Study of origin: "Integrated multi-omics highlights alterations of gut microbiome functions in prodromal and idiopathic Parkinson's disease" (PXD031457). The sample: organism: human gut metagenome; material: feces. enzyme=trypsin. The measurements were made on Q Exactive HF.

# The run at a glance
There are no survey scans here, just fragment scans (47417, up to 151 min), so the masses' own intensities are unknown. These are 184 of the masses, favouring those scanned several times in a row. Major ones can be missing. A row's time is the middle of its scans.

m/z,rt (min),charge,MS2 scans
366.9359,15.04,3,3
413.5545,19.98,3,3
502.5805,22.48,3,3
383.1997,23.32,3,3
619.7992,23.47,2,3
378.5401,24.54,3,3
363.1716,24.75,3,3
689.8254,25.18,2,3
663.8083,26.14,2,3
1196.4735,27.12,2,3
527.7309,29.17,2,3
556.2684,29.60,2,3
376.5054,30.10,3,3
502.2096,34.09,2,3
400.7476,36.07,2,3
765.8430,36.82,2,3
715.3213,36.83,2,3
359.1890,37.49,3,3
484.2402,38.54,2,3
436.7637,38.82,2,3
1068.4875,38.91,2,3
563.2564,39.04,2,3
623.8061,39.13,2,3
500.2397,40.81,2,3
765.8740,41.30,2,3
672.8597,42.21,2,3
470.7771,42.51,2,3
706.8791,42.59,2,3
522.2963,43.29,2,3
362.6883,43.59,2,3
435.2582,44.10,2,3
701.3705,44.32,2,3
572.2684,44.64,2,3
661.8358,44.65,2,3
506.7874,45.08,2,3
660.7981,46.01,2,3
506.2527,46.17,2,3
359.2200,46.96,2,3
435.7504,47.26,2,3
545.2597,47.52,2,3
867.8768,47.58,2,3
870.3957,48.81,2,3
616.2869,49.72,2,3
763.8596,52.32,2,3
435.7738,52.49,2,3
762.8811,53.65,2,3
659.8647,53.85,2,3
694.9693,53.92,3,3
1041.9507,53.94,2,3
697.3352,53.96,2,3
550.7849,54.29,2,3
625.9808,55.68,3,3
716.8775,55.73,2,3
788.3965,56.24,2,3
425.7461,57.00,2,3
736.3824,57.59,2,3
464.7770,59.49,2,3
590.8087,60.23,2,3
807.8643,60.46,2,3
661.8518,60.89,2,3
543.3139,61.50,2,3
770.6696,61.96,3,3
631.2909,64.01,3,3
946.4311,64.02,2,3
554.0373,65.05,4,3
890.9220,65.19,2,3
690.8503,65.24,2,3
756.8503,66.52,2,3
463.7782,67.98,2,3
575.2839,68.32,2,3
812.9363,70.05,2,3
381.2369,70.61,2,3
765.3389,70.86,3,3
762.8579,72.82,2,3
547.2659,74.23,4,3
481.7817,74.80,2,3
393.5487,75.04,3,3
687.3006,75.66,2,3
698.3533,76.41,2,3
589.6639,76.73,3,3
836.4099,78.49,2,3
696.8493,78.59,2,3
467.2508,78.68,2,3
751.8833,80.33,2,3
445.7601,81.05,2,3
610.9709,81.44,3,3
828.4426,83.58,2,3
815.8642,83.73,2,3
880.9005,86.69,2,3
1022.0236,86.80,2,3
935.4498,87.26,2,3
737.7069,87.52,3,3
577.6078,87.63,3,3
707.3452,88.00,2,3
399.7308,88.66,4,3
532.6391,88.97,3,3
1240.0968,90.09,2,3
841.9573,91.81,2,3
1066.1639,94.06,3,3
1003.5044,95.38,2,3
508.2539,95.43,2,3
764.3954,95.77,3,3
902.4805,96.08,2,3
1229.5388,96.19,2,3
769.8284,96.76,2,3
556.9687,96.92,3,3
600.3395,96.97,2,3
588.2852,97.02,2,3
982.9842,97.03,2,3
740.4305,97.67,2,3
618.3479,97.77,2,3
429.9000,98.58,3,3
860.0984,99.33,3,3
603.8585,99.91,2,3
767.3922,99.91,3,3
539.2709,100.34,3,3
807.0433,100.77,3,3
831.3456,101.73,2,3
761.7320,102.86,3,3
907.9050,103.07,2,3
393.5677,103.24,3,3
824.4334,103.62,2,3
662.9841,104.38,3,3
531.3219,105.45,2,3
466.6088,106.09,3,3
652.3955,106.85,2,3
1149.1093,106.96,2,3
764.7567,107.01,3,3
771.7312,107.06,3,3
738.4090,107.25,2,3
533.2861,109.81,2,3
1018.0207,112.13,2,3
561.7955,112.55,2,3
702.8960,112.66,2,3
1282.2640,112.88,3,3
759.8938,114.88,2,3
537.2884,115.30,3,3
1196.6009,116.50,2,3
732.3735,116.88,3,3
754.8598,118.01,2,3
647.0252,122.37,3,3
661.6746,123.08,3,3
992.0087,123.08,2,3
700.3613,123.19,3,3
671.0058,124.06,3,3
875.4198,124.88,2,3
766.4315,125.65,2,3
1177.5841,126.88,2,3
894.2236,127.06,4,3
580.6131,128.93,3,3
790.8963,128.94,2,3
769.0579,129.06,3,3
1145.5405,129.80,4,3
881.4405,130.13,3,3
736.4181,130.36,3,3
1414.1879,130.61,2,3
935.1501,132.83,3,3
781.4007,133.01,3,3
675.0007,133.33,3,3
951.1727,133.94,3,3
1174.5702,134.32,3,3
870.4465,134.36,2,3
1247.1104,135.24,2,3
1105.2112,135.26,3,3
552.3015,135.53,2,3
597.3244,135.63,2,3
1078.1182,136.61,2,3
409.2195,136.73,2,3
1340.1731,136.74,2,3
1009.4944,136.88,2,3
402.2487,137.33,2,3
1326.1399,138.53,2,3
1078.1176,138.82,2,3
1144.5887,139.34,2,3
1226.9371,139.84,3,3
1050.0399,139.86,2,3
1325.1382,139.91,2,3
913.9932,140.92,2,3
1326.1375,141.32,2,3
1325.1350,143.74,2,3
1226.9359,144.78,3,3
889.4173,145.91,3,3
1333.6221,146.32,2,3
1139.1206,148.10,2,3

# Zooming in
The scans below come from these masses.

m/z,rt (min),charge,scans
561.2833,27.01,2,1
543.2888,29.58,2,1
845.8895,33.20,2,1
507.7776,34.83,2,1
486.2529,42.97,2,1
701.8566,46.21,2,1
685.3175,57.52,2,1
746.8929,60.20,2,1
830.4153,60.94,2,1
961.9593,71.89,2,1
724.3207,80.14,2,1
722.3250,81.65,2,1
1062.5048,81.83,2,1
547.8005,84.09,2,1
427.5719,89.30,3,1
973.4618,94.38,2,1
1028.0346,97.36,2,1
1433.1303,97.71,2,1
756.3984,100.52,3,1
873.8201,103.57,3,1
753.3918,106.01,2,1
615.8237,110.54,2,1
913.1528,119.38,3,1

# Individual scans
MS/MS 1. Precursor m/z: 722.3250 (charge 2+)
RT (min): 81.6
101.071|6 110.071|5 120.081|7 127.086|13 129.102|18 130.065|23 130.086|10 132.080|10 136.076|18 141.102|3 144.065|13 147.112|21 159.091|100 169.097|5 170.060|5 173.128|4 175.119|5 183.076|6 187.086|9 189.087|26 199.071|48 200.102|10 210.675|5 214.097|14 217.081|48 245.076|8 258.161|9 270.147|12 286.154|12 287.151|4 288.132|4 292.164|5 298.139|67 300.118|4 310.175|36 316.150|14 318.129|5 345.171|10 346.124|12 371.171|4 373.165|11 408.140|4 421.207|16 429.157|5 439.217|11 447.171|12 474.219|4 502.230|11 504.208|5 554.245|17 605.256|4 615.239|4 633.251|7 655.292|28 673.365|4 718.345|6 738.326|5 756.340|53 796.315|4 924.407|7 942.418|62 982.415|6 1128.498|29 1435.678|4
Best candidate: DTVWWTTDEYK [99%]
Peak identities: y1-H2O at 129.10 | y1-NH3 at 130.09 | immonium Y at 136.08 | y1 at 147.11 | immonium W at 159.09 | a2 at 189.09 | b2-H2O at 199.07 | b2 at 217.08 | int DE at 245.08 | int VW-CO at 258.16 | int VW at 286.15 | int WT at 288.13 | y2-H2O at 292.16 | b3-H2O at 298.14 | int TTD-H2O at 300.12 | y2 at 310.18 | b3 at 316.15 | int TTD at 318.13 | int WW-CO at 345.17 | int TDE at 346.12 | int WW at 373.17 | int DEY at 408.14 | y3-H2O at 421.21 | y3 at 439.22 | int TTDE at 447.17 | b4 at 502.23 | int WTTD at 504.21 | y4 at 554.25 | y5 at 655.29 | y6-H2O at 738.33 | y6 at 756.34 | y7-H2O at 924.41 | y7 at 942.42 | y8 at 1128.50

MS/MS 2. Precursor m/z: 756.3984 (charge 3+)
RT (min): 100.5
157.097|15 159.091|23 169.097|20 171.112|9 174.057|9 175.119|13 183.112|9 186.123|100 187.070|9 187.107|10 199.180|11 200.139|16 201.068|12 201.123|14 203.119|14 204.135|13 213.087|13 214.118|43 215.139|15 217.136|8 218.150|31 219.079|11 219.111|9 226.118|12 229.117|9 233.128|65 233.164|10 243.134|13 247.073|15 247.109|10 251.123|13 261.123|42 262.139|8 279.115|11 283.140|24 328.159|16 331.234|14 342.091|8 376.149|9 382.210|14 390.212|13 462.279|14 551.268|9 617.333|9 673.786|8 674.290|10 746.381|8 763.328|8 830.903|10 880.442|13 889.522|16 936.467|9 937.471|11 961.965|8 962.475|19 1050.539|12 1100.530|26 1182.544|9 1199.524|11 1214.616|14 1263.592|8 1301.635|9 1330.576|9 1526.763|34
Best candidate: NVNVSVKPQSPEELEELLDK [90%]
Peak identities: a2 at 186.12 | b2 at 214.12 | y2 at 262.14 | b3 at 328.16 | y6 at 746.38 | y9-NH3 at 1100.53 | y10 at 1214.62 | y11 at 1301.64 | y13 at 1526.76

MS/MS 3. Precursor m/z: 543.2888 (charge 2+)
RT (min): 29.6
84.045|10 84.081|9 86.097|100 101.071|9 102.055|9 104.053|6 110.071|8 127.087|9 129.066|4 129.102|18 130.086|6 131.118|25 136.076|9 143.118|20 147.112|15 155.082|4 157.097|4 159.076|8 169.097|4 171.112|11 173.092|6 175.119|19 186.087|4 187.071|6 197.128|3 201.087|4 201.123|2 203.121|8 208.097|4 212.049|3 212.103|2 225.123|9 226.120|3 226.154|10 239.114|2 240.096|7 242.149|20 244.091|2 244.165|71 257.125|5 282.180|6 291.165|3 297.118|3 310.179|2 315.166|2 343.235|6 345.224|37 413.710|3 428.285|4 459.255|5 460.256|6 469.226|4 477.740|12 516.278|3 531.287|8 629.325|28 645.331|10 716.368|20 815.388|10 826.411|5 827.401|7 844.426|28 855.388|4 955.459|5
Best candidate: IQQANADGLR [99%]
Peak identities: immonium Q-NH3 at 84.05 | immonium L/I at 86.10 | immonium Q at 101.07 | int GL-CO at 143.12 | int AD-CO at 159.08 | int GL at 171.11 | y1 at 175.12 | int AN at 186.09 | int AD at 187.07 | b2-NH3 at 225.12 | b2 at 242.15 | int ADG at 244.09 | int QQ at 257.13 | y3 at 345.22 | y8-H2O++ at 413.71 | y4 at 460.26 | y9-H2O++ at 477.74 | y5 at 531.29 | y6 at 645.33 | y7 at 716.37 | y8-H2O at 826.41 | y8-NH3 at 827.40 | y8 at 844.43 | y9-NH3 at 955.46

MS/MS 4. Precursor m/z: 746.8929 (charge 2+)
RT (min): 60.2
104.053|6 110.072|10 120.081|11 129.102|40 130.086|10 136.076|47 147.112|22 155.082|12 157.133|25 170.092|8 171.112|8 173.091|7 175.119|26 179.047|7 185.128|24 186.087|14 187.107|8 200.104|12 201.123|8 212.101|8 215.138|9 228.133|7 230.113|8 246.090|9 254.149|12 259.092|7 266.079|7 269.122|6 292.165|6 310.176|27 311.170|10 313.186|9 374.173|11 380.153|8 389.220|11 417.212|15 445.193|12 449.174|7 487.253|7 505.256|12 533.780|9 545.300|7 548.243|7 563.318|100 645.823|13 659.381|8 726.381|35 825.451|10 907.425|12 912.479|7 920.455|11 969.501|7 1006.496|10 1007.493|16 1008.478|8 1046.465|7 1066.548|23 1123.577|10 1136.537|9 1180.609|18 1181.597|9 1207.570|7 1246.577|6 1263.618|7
Best candidate: IAQGGPGSVYPGVYK [99%]
Peak identities: y1-H2O at 129.10 | y1-NH3 at 130.09 | immonium Y at 136.08 | y1 at 147.11 | int GP at 155.08 | a2 at 157.13 | b2 at 185.13 | int QG at 186.09 | int SV at 187.11 | int AQ at 200.10 | int GGP at 212.10 | int PGV at 254.15 | int GGPG at 269.12 | y2-H2O at 292.17 | y2 at 310.18 | b3 at 313.19 | int VYPG at 417.21 | y10++ at 533.78 | y5 at 563.32 | y13-H2O++ at 645.82 | y6 at 726.38 | y7 at 825.45 | y8 at 912.48 | y9 at 969.50 | y10 at 1066.55 | y11 at 1123.58 | y12 at 1180.61

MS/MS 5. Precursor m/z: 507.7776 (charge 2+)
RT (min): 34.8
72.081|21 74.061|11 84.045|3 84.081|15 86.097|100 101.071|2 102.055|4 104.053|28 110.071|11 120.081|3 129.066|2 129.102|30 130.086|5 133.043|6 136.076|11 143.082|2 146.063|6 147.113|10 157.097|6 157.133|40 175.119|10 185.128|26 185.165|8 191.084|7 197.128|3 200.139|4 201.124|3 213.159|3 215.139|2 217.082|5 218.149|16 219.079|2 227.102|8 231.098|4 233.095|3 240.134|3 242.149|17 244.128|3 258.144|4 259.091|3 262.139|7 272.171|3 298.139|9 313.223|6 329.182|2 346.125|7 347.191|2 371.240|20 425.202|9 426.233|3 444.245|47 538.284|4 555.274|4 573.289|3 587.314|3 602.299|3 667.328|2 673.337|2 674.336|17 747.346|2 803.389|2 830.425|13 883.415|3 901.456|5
Best candidate: LAGVTEPEAK [99%]
Peak identities: immonium V at 72.08 | immonium T at 74.06 | immonium E-H2O at 84.05 | immonium K-NH3 at 84.08 | immonium L/I at 86.10 | int AG-CO at 101.07 | immonium E at 102.06 | int AG at 129.07 | y1-H2O at 129.10 | y1-NH3 at 130.09 | y1 at 147.11 | int GV at 157.10 | a2 at 157.13 | b2 at 185.13 | y2-H2O at 200.14 | y2-NH3 at 201.12 | y2 at 218.15 | int EP at 227.10 | int TE at 231.10 | int GVT-H2O at 240.13 | b3 at 242.15 | int GVT at 258.14 | int PEA at 298.14 | y3-H2O at 329.18 | y3 at 347.19 | y4-H2O at 426.23 | y4 at 444.25 | y5-H2O at 555.27 | y5 at 573.29 | y6 at 674.34 | y8 at 830.43 | y9 at 901.46

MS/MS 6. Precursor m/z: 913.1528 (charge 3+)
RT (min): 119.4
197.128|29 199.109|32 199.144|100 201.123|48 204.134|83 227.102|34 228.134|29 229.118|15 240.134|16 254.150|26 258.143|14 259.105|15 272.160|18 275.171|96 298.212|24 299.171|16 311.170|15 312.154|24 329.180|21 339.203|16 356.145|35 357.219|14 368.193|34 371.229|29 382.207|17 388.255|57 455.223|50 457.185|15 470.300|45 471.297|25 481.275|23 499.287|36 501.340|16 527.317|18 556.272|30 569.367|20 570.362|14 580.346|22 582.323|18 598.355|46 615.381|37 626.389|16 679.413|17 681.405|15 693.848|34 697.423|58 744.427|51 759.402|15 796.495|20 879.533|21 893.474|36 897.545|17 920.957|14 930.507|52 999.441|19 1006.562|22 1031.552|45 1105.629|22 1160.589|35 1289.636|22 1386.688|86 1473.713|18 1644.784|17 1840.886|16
Best candidate: VVVTGLGAVTPVGNSPEETWENLLAGK [99%]
Peak identities: int PV at 197.13 | int TP at 199.11 | b2 at 199.14 | int VT at 201.12 | y2 at 204.13 | int PE at 227.10 | int NL at 228.13 | int PVG at 254.15 | y3-NH3 at 258.14 | int GNS at 259.11 | int TGL at 272.16 | y3 at 275.17 | b3 at 298.21 | int GLGA at 299.17 | int TGLG at 329.18 | int PEE at 356.15 | int PVGN at 368.19 | y4-NH3 at 371.23 | y4 at 388.26 | int PVGNS at 455.22 | y5 at 501.34 | b6 at 569.37 | y6-NH3 at 598.36 | y6 at 615.38 | b7 at 626.39 | b8-H2O at 679.41 | y12++ at 693.85 | b8 at 697.42 | y7 at 744.43 | b9 at 796.50 | b10-H2O at 879.53 | b10 at 897.55 | y17++ at 920.96 | y8 at 930.51 | y9 at 1031.55 | y10 at 1160.59 | y11 at 1289.64 | y12 at 1386.69 | y13 at 1473.71 | y15 at 1644.78

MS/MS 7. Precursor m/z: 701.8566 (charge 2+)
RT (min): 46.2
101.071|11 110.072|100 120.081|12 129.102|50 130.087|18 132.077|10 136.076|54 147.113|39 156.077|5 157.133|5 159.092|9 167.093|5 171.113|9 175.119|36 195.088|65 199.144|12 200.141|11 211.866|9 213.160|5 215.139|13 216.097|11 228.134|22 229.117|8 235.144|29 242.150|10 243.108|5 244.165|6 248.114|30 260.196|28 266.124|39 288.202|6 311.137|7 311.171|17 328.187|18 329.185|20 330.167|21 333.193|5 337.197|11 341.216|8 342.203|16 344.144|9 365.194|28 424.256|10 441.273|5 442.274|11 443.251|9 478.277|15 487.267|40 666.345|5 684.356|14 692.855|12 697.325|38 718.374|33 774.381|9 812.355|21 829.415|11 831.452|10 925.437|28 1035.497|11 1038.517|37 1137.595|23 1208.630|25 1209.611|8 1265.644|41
Best candidate: HGAVLIDNSSAYR [99%]
Peak identities: immonium H at 110.07 | immonium Y at 136.08 | a2 at 167.09 | int AV at 171.11 | y1 at 175.12 | b2 at 195.09 | int VL at 213.16 | int GAV at 228.13 | int ID at 229.12 | b3-H2O at 248.11 | b3 at 266.12 | a4 at 337.20 | int GAVL at 341.22 | int LID at 342.20 | b4 at 365.19 | int VLID at 441.27 | b5 at 478.28 | precursor-H2O++ at 692.86 | y6 at 697.33 | y7 at 812.36 | y8 at 925.44 | y9 at 1038.52 | y10 at 1137.60 | y11 at 1208.63 | y12 at 1265.64

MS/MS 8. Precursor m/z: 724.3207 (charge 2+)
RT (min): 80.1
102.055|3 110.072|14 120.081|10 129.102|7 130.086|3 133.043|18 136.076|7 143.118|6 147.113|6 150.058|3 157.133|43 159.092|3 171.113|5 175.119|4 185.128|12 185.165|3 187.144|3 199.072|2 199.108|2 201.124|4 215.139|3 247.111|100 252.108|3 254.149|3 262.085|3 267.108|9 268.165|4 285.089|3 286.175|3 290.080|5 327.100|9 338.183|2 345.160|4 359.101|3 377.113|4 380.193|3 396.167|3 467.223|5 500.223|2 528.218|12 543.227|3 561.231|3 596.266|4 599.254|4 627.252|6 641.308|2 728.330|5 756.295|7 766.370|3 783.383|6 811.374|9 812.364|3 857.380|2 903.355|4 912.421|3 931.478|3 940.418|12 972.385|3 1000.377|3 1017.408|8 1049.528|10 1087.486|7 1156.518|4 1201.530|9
Best candidate: AIC(cam)ESLHEFNPM [99%]
Peak identities: immonium E at 102.06 | immonium H at 110.07 | immonium F at 120.08 | immonium C(cam) at 133.04 | y1 at 150.06 | a2 at 157.13 | b2 at 185.13 | int SL at 201.12 | y2 at 247.11 | int C(cam)E-CO at 262.09 | int HE at 267.11 | int C(cam)E at 290.08 | int SLH at 338.18 | b3 at 345.16 | int C(cam)ES-H2O at 359.10 | int C(cam)ES at 377.11 | int LHE at 380.19 | int ESLH at 467.22 | int HEFN at 528.22 | b5-H2O at 543.23 | b5 at 561.23 | a7 at 783.38 | b7 at 811.37 | a8 at 912.42 | b8 at 940.42 | b9 at 1087.49 | b10 at 1201.53

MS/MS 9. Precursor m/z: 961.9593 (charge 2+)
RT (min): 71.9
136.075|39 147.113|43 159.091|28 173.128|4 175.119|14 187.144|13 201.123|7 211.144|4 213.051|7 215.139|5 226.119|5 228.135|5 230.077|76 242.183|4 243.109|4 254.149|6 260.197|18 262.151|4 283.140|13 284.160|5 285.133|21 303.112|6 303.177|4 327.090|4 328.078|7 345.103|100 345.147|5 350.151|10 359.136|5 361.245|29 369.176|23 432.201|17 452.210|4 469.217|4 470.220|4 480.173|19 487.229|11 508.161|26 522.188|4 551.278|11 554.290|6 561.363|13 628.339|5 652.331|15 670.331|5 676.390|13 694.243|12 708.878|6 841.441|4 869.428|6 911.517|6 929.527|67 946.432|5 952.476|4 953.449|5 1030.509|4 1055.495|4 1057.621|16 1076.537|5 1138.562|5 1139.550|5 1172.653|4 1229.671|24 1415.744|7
Best candidate: NDDYWGDKPGVDTVTIK [99%]
Peak identities: immonium Y at 136.08 | y1 at 147.11 | immonium W at 159.09 | int TV-CO at 173.13 | int TI-CO at 187.14 | int TV at 201.12 | b2-NH3 at 213.05 | int TI at 215.14 | b2 at 230.08 | int PGV at 254.15 | y2 at 260.20 | b3-H2O at 327.09 | b3-NH3 at 328.08 | b3 at 345.10 | int YW at 350.15 | int WGD at 359.14 | y3 at 361.25 | int PGVD at 369.18 | int PGVDT at 470.22 | a4 at 480.17 | int WGDK at 487.23 | b4 at 508.16 | y5 at 561.36 | y6 at 676.39 | b5 at 694.24 | y9-H2O at 911.52 | y9 at 929.53 | precursor-NH3++ at 953.45 | y10 at 1057.62 | y11 at 1172.65 | y12 at 1229.67 | y13 at 1415.74

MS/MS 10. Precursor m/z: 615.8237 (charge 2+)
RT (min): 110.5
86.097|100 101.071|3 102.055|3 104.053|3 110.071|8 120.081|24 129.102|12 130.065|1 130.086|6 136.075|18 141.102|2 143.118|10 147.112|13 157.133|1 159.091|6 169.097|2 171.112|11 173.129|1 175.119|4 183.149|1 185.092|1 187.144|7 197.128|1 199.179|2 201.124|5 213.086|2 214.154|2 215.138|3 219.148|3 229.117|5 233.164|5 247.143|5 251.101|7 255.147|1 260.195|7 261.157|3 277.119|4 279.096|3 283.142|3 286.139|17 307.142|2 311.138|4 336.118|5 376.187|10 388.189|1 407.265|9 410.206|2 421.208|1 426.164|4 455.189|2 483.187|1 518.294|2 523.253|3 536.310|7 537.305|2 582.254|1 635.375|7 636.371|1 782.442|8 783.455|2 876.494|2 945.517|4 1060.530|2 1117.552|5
Best candidate: LGDYFVEFLK [99%]
Peak identities: immonium L/I at 86.10 | immonium E at 102.06 | immonium F at 120.08 | y1-H2O at 129.10 | y1-NH3 at 130.09 | immonium Y at 136.08 | a2 at 143.12 | y1 at 147.11 | b2 at 171.11 | int VE-CO at 201.12 | int FV-CO at 219.15 | int VE at 229.12 | int FL-CO at 233.16 | int FV at 247.14 | int DY-CO at 251.10 | y2 at 260.20 | int FL at 261.16 | int EF at 277.12 | int DY at 279.10 | int YF-CO at 283.14 | b3 at 286.14 | int YF at 311.14 | int GDY at 336.12 | int FVE at 376.19 | y3 at 407.27 | int YFV at 410.21 | int DYF at 426.16 | int GDYF at 483.19 | y4-H2O at 518.29 | int FVEF at 523.25 | y4 at 536.31 | y5 at 635.38 | y6 at 782.44 | y7 at 945.52 | y8 at 1060.53 | y9 at 1117.55

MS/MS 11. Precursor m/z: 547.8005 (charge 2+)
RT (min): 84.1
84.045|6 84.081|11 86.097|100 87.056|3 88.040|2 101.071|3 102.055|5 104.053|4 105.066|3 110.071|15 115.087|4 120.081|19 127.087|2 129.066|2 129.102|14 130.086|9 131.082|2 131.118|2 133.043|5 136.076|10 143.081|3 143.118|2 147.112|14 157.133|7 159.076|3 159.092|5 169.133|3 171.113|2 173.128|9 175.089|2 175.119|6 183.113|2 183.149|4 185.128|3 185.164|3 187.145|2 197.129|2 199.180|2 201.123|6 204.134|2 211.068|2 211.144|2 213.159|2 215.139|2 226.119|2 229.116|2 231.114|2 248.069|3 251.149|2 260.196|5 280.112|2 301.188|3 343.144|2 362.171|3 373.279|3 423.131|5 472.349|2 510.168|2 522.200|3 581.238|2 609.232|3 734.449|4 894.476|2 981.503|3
Best candidate: ISC(cam)FDVILK [98%]
Peak identities: immonium K-NH3 at 84.08 | immonium L/I at 86.10 | immonium D at 88.04 | immonium F at 120.08 | y1-H2O at 129.10 | y1-NH3 at 130.09 | immonium C(cam) at 133.04 | y1 at 147.11 | a2 at 173.13 | b2-H2O at 183.11 | int VI-CO at 185.16 | b2 at 201.12 | int VI at 213.16 | int SC(cam) at 248.07 | y2 at 260.20 | b3-H2O at 343.14 | int FDV at 362.17 | y3 at 373.28 | int C(cam)FD at 423.13 | y4 at 472.35 | int C(cam)FDV at 522.20 | y6 at 734.45 | y7 at 894.48 | y8 at 981.50

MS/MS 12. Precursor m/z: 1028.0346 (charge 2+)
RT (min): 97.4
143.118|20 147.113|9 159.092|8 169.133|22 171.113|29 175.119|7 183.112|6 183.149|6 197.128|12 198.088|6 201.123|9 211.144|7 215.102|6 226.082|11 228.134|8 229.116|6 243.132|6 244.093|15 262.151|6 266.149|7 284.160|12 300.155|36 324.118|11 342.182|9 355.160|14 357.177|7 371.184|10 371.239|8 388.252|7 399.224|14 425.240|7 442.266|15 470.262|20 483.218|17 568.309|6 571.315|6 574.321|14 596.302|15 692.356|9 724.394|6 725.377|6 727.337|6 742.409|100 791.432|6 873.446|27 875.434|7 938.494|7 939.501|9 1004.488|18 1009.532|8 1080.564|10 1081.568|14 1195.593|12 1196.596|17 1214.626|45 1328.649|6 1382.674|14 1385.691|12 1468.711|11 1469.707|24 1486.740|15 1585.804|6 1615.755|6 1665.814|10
Best candidate: GLEVAVTGNPIMMPAGEQIK [99%]
Peak identities: a2 at 143.12 | y1 at 147.11 | b2 at 171.11 | int VT-H2O at 183.11 | int PI-CO at 183.15 | int VT at 201.12 | int PI at 211.14 | int EV at 229.12 | int LE at 243.13 | b3 at 300.16 | int PIM at 342.18 | int PAGE at 355.16 | y3 at 388.25 | b4 at 399.22 | a5 at 442.27 | b5 at 470.26 | int PAGEQ at 483.22 | y5 at 574.32 | int PAGEQI at 596.30 | y7-H2O at 724.39 | y7-NH3 at 725.38 | y7 at 742.41 | y8 at 873.45 | b10 at 938.49 | y9 at 1004.49 | y11 at 1214.63 | y13 at 1385.69 | y14-NH3 at 1469.71 | y14 at 1486.74 | y15 at 1585.80

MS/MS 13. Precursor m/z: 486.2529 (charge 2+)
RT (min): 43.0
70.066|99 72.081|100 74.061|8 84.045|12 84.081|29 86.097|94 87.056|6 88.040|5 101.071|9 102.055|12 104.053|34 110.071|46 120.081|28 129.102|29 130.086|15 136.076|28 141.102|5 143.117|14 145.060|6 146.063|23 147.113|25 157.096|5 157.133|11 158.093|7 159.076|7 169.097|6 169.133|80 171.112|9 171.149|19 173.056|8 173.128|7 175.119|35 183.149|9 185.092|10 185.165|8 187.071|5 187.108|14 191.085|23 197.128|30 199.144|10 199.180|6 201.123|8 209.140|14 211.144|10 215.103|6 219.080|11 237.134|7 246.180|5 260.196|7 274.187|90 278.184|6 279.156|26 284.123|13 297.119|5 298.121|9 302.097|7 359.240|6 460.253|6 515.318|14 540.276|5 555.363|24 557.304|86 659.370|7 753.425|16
Best candidate: MSPVPADVR [99%]
Peak identities: immonium P at 70.07 | immonium V at 72.08 | immonium D at 88.04 | immonium M at 104.05 | int PA-CO at 141.10 | int SP-CO at 157.10 | y1-NH3 at 158.09 | int AD-CO at 159.08 | int PA at 169.10 | int PV-CO at 169.13 | y1 at 175.12 | int SP at 185.09 | int AD at 187.07 | int DV-CO at 187.11 | a2 at 191.09 | int PV at 197.13 | int DV at 215.10 | b2 at 219.08 | y2 at 274.19 | y5++ at 279.16 | int PAD at 284.12 | b3-H2O at 298.12 | y4 at 460.25 | y5-NH3 at 540.28 | y5 at 557.30 | y7 at 753.43

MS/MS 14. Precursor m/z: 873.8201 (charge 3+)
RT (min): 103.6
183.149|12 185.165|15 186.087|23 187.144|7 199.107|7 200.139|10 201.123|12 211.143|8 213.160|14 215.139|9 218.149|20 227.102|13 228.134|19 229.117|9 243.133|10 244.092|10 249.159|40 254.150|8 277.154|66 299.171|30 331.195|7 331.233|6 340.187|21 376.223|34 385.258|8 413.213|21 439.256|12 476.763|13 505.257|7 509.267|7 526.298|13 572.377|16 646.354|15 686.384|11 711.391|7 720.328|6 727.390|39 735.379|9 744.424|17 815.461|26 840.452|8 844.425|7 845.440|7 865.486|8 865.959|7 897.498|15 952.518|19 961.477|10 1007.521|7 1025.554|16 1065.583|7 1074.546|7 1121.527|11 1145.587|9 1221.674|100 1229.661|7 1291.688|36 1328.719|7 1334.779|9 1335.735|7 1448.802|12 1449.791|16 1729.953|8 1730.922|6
Best candidate: LYVLEGSKPIEVPELHAGDIGAIAK [90%]
Peak identities: y2-H2O at 200.14 | y2-NH3 at 201.12 | y2 at 218.15 | int AGD at 244.09 | a2 at 249.16 | b2 at 277.15 | y3 at 331.23 | int PIE at 340.19 | b3 at 376.22 | int PIEV at 439.26 | y10++ at 476.76 | y6 at 572.38 | y13++ at 646.35 | y8-NH3 at 727.39 | y8 at 744.42 | y9 at 815.46 | y17++ at 865.49 | y10 at 952.52 | y13 at 1291.69 | y17 at 1729.95

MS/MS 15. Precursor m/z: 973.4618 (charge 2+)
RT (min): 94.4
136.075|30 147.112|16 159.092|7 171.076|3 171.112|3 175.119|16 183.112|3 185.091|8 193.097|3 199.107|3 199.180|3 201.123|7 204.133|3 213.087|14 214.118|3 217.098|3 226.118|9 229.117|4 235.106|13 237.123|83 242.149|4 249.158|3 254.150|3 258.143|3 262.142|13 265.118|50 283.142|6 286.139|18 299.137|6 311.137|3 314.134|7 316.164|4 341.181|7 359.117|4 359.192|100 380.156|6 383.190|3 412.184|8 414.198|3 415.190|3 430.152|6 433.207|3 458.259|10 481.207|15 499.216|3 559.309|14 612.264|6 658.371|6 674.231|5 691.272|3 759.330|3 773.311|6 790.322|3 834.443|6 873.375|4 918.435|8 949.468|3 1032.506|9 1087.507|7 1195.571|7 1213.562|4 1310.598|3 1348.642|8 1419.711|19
Best candidate: TYFSVNFNDEAVTVPDK [99%]
Peak identities: immonium Y at 136.08 | y1 at 147.11 | int AV at 171.11 | int VT-H2O at 183.11 | int PD-CO at 185.09 | int VT at 201.12 | int PD at 213.09 | int VN at 214.12 | int FS-H2O at 217.10 | int FS at 235.11 | a2 at 237.12 | y2 at 262.14 | b2 at 265.12 | int YF-CO at 283.14 | int YF at 311.14 | y3-H2O at 341.18 | int NDE at 359.12 | y3 at 359.19 | b3 at 412.18 | int NDEA at 430.15 | y4 at 458.26 | b4-H2O at 481.21 | b4 at 499.22 | y5 at 559.31 | y6 at 658.37 | y10 at 1087.51 | y12 at 1348.64

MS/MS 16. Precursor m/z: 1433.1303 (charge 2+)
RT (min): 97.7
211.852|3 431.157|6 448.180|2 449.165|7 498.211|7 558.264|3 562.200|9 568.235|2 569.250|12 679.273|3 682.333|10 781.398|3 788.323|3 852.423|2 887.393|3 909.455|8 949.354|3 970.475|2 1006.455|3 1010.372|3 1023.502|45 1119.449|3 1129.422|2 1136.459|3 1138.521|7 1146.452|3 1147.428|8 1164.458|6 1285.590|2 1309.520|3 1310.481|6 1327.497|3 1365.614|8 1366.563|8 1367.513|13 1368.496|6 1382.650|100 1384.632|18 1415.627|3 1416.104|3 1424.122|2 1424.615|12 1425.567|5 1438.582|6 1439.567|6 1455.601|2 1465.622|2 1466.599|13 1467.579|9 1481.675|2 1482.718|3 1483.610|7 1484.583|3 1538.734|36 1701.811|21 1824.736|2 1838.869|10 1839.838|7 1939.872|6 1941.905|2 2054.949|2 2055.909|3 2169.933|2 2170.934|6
Best candidate: QSYSMVDDTHYGVPFDNGAVIAC(cam)YR [99%]
Peak identities: b4-H2O at 448.18 | b4-NH3 at 449.17 | y3 at 498.21 | y4 at 569.25 | b6-NH3 at 679.27 | y5 at 682.33 | y6 at 781.40 | y8 at 909.46 | b9-NH3 at 1010.37 | y9 at 1023.50 | a10 at 1136.46 | y10 at 1138.52 | b10-H2O at 1146.45 | b10-NH3 at 1147.43 | b10 at 1164.46 | y11 at 1285.59 | b11-H2O at 1309.52 | b11-NH3 at 1310.48 | y12-NH3 at 1365.61 | b12-NH3 at 1367.51 | y12 at 1382.65 | precursor-H2O++ at 1424.12 | precursor-NH3++ at 1424.62 | b13-H2O at 1465.62 | b13-NH3 at 1466.60 | b13 at 1483.61 | y14 at 1538.73 | y15 at 1701.81 | b16-H2O at 1824.74 | y16 at 1838.87 | y18 at 2054.95 | y19 at 2169.93

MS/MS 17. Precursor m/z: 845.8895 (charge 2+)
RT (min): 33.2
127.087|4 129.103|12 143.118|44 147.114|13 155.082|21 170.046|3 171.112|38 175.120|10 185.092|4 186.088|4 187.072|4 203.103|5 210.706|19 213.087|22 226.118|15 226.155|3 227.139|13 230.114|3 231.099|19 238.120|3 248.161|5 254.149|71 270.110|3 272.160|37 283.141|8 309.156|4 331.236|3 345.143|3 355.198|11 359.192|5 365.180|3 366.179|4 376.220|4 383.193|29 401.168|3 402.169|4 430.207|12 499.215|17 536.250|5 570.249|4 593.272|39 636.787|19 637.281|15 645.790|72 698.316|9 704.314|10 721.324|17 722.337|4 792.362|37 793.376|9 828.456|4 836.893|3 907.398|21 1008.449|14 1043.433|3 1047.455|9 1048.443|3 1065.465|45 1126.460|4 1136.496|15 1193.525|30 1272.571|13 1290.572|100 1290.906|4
Best candidate: GLTEPGAGTDAQGC(cam)QTK [99%]
Peak identities: int PG-CO at 127.09 | y1-H2O at 129.10 | a2 at 143.12 | y1 at 147.11 | int PG at 155.08 | b2 at 171.11 | int QG at 186.09 | int DA at 187.07 | int TE-CO at 203.10 | int TE-H2O at 213.09 | int PGA at 226.12 | int QT at 230.11 | int TE at 231.10 | y2 at 248.16 | b3-H2O at 254.15 | b3 at 272.16 | int PGAG at 283.14 | int AGTD at 345.14 | y3-NH3 at 359.19 | y3 at 376.22 | b4-H2O at 383.19 | int PGAGTD at 499.22 | y4 at 536.25 | y5 at 593.27 | y13-H2O++ at 636.79 | y13-NH3++ at 637.28 | y13++ at 645.79 | y6-NH3 at 704.31 | y6 at 721.32 | y7 at 792.36 | precursor-H2O++ at 836.89 | y8 at 907.40 | y9 at 1008.45 | y10-H2O at 1047.46 | y10-NH3 at 1048.44 | y10 at 1065.47 | y11 at 1136.50 | y12 at 1193.53 | y13-H2O at 1272.57 | y13 at 1290.57

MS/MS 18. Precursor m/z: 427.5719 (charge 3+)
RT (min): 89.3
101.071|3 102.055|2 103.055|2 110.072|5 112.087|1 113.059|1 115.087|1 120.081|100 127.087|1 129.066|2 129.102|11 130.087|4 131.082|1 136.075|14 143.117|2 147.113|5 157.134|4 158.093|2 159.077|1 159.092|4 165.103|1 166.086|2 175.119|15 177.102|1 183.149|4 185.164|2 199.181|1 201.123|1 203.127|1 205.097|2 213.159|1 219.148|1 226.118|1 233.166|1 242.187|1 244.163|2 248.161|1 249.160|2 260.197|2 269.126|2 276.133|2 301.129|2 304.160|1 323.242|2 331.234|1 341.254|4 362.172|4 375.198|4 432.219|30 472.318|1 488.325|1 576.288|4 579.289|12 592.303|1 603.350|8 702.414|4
Best candidate: KLVFDVFGAER [99%]
Peak identities: int GA-CO at 101.07 | immonium E at 102.06 | immonium R-NH3 at 112.09 | immonium F at 120.08 | int GA at 129.07 | y1-NH3 at 158.09 | y1 at 175.12 | int FG-CO at 177.10 | int LV-CO at 185.16 | int FG at 205.10 | int LV at 213.16 | b2 at 242.19 | int FGA at 276.13 | y2 at 304.16 | b3-H2O at 323.24 | b3 at 341.25 | int VFD at 362.17 | y3 at 375.20 | y4 at 432.22 | b4 at 488.33 | y5 at 579.29 | b5 at 603.35 | b6 at 702.41

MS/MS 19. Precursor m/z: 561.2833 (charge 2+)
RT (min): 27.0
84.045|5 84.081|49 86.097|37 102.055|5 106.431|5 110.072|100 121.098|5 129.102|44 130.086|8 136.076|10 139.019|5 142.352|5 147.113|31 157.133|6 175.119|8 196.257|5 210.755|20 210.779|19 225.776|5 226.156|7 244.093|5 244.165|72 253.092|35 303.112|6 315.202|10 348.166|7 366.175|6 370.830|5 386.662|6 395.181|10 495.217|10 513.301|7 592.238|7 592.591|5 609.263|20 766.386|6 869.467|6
Best candidate: HDLENPTAPK [99%]
Peak identities: immonium E-H2O at 84.05 | immonium K-NH3 at 84.08 | immonium L/I at 86.10 | immonium E at 102.06 | immonium H at 110.07 | y1-H2O at 129.10 | y1-NH3 at 130.09 | y1 at 147.11 | y2-H2O at 226.16 | int EN at 244.09 | y2 at 244.17 | b2 at 253.09 | y3 at 315.20 | b3-H2O at 348.17 | b3 at 366.18 | b7-H2O++ at 395.18 | b4 at 495.22 | y5 at 513.30 | b5-NH3 at 592.24 | b5 at 609.26 | y8 at 869.47

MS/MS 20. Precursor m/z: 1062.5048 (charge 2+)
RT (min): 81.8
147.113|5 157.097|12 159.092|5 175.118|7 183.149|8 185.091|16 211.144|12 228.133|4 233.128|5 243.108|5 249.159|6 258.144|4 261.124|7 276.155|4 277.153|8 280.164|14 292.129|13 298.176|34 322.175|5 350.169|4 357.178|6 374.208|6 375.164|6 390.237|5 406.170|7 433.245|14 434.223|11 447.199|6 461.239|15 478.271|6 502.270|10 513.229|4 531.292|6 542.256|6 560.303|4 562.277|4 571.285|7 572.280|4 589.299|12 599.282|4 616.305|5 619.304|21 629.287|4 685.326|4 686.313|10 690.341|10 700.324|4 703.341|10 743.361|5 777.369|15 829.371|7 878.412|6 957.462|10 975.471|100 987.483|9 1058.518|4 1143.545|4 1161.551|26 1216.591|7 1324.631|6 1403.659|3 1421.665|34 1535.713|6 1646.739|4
Best candidate: SPLYQNPYWPTSAGQSAEK [99%]
Peak identities: y1 at 147.11 | a2 at 157.10 | immonium W at 159.09 | int PL-CO at 183.15 | b2 at 185.09 | int PL at 211.14 | int PY-CO at 233.13 | int QN at 243.11 | int LY-CO at 249.16 | y2-H2O at 258.14 | int PY at 261.12 | y2 at 276.16 | int LY at 277.15 | b3-H2O at 280.16 | int YQ at 292.13 | b3 at 298.18 | int PTSA at 357.18 | int PLY at 374.21 | int NPY at 375.16 | int YQN at 406.17 | a4 at 433.25 | y4 at 434.22 | int PYW at 447.20 | b4 at 461.24 | int PTSAGQ at 542.26 | y5 at 562.28 | b5-H2O at 571.29 | b5 at 589.30 | int PLYQN at 616.31 | y6 at 619.30 | b6-H2O at 685.33 | b6-NH3 at 686.31 | y7 at 690.34 | b6 at 703.34 | y8 at 777.37 | y9 at 878.41 | y10-H2O at 957.46 | y10 at 975.47 | y11-H2O at 1143.55 | y11 at 1161.55 | y13-H2O at 1403.66 | y13 at 1421.67 | y14 at 1535.71 | y15-NH3 at 1646.74

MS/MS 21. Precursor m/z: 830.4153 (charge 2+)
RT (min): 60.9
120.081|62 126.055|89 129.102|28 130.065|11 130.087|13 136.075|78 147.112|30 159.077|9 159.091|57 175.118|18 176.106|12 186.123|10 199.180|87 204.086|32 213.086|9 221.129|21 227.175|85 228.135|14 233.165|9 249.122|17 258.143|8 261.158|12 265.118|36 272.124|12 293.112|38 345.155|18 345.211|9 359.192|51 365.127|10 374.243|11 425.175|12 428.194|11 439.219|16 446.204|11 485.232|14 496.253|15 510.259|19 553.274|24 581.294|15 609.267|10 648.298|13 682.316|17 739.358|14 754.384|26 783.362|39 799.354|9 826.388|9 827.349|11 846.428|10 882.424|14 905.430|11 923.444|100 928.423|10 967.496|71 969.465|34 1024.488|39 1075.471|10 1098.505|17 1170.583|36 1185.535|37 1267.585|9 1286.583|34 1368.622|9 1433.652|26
Best candidate: LLFTSESVTEGHPDK [65%]; or ILFTSESVTEGHPDK [35%]
Peak identities, taking the likeliest candidate: immonium F at 120.08 | y1-H2O at 129.10 | y1-NH3 at 130.09 | y1 at 147.11 | a2 at 199.18 | b2 at 227.18 | y3 at 359.19 | b3 at 374.24 | int TEGH at 425.18 | y9++ at 485.23 | y4 at 496.25 | y5 at 553.27 | y6 at 682.32 | y7 at 783.36 | y8 at 882.42 | y9 at 969.47 | y10 at 1098.51 | y11 at 1185.54 | y12 at 1286.58 | y13 at 1433.65

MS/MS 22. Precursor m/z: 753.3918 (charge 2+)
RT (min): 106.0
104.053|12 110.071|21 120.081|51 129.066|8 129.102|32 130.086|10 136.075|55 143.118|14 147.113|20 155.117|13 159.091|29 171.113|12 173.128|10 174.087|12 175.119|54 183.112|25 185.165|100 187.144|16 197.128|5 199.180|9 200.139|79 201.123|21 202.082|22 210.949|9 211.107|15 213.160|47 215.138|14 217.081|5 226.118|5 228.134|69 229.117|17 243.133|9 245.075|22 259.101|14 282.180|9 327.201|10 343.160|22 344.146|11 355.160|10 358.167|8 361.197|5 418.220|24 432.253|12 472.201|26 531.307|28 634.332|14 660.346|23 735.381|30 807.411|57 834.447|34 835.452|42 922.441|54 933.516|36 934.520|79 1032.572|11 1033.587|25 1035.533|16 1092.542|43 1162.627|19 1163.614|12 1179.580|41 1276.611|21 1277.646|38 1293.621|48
Best candidate: VLNSGLDFELGWR [99%]
Peak identities: immonium F at 120.08 | immonium W at 159.09 | y1 at 175.12 | a2 at 185.17 | b2 at 213.16 | b3 at 327.20 | y2 at 361.20 | y3 at 418.22 | y4 at 531.31 | y5 at 660.35 | y6 at 807.41 | y7 at 922.44 | y8 at 1035.53 | y9 at 1092.54 | y10 at 1179.58 | y11-NH3 at 1276.61 | y11 at 1293.62

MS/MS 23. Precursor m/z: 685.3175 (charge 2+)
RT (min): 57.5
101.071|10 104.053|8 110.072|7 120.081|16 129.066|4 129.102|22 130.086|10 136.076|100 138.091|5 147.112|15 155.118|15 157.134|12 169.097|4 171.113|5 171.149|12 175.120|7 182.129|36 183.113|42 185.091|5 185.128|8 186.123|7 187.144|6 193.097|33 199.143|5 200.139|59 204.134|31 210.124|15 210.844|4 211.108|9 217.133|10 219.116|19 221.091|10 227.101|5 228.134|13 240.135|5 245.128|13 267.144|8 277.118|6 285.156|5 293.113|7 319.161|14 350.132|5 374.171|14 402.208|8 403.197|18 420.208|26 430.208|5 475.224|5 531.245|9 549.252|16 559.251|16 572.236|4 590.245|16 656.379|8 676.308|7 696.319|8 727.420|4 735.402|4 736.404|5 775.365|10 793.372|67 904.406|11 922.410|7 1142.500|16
Best candidate: QVGYEPFETDGK [99%]
Peak identities: a1 at 101.07 | immonium F at 120.08 | y1-H2O at 129.10 | y1-NH3 at 130.09 | immonium Y at 136.08 | y1 at 147.11 | y2-H2O at 186.12 | int GY-CO at 193.10 | a2 at 200.14 | y2 at 204.13 | b2-H2O at 210.12 | b2-NH3 at 211.11 | int PF-CO at 217.13 | int GY at 221.09 | int EP at 227.10 | b2 at 228.13 | int PF at 245.13 | b3-H2O at 267.14 | int FE at 277.12 | b3 at 285.16 | int YE at 293.11 | y3 at 319.16 | int GYE at 350.13 | int EPF at 374.17 | y4 at 420.21 | b4-H2O at 430.21 | y5-H2O at 531.25 | y5 at 549.25 | b5-H2O at 559.25 | int PFETD at 590.25 | precursor-H2O++ at 676.31 | y6 at 696.32 | y7-H2O at 775.37 | y7 at 793.37 | y8-H2O at 904.41 | y8 at 922.41 | y10 at 1142.50

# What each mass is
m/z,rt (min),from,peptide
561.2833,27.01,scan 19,HDLENPTAPK
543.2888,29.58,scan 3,IQQANADGLR
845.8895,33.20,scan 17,GLTEPGAGTDAQGC(cam)QTK
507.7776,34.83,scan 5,LAGVTEPEAK
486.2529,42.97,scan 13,MSPVPADVR
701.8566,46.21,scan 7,HGAVLIDNSSAYR
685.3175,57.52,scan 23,QVGYEPFETDGK
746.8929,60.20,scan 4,IAQGGPGSVYPGVYK
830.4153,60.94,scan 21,LLFTSESVTEGHPDK (I or L uncertain)
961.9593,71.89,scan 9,NDDYWGDKPGVDTVTIK
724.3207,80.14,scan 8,AIC(cam)ESLHEFNPM
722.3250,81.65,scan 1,DTVWWTTDEYK
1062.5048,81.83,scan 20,SPLYQNPYWPTSAGQSAEK
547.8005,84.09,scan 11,ISC(cam)FDVILK
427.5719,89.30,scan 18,KLVFDVFGAER
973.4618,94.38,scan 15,TYFSVNFNDEAVTVPDK
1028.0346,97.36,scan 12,GLEVAVTGNPIMMPAGEQIK
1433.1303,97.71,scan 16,QSYSMVDDTHYGVPFDNGAVIAC(cam)YR
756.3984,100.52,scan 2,NVNVSVKPQSPEELEELLDK
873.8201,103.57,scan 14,LYVLEGSKPIEVPELHAGDIGAIAK
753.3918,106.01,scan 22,VLNSGLDFELGWR
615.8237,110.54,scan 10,LGDYFVEFLK
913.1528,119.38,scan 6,VVVTGLGAVTPVGNSPEETWENLLAGK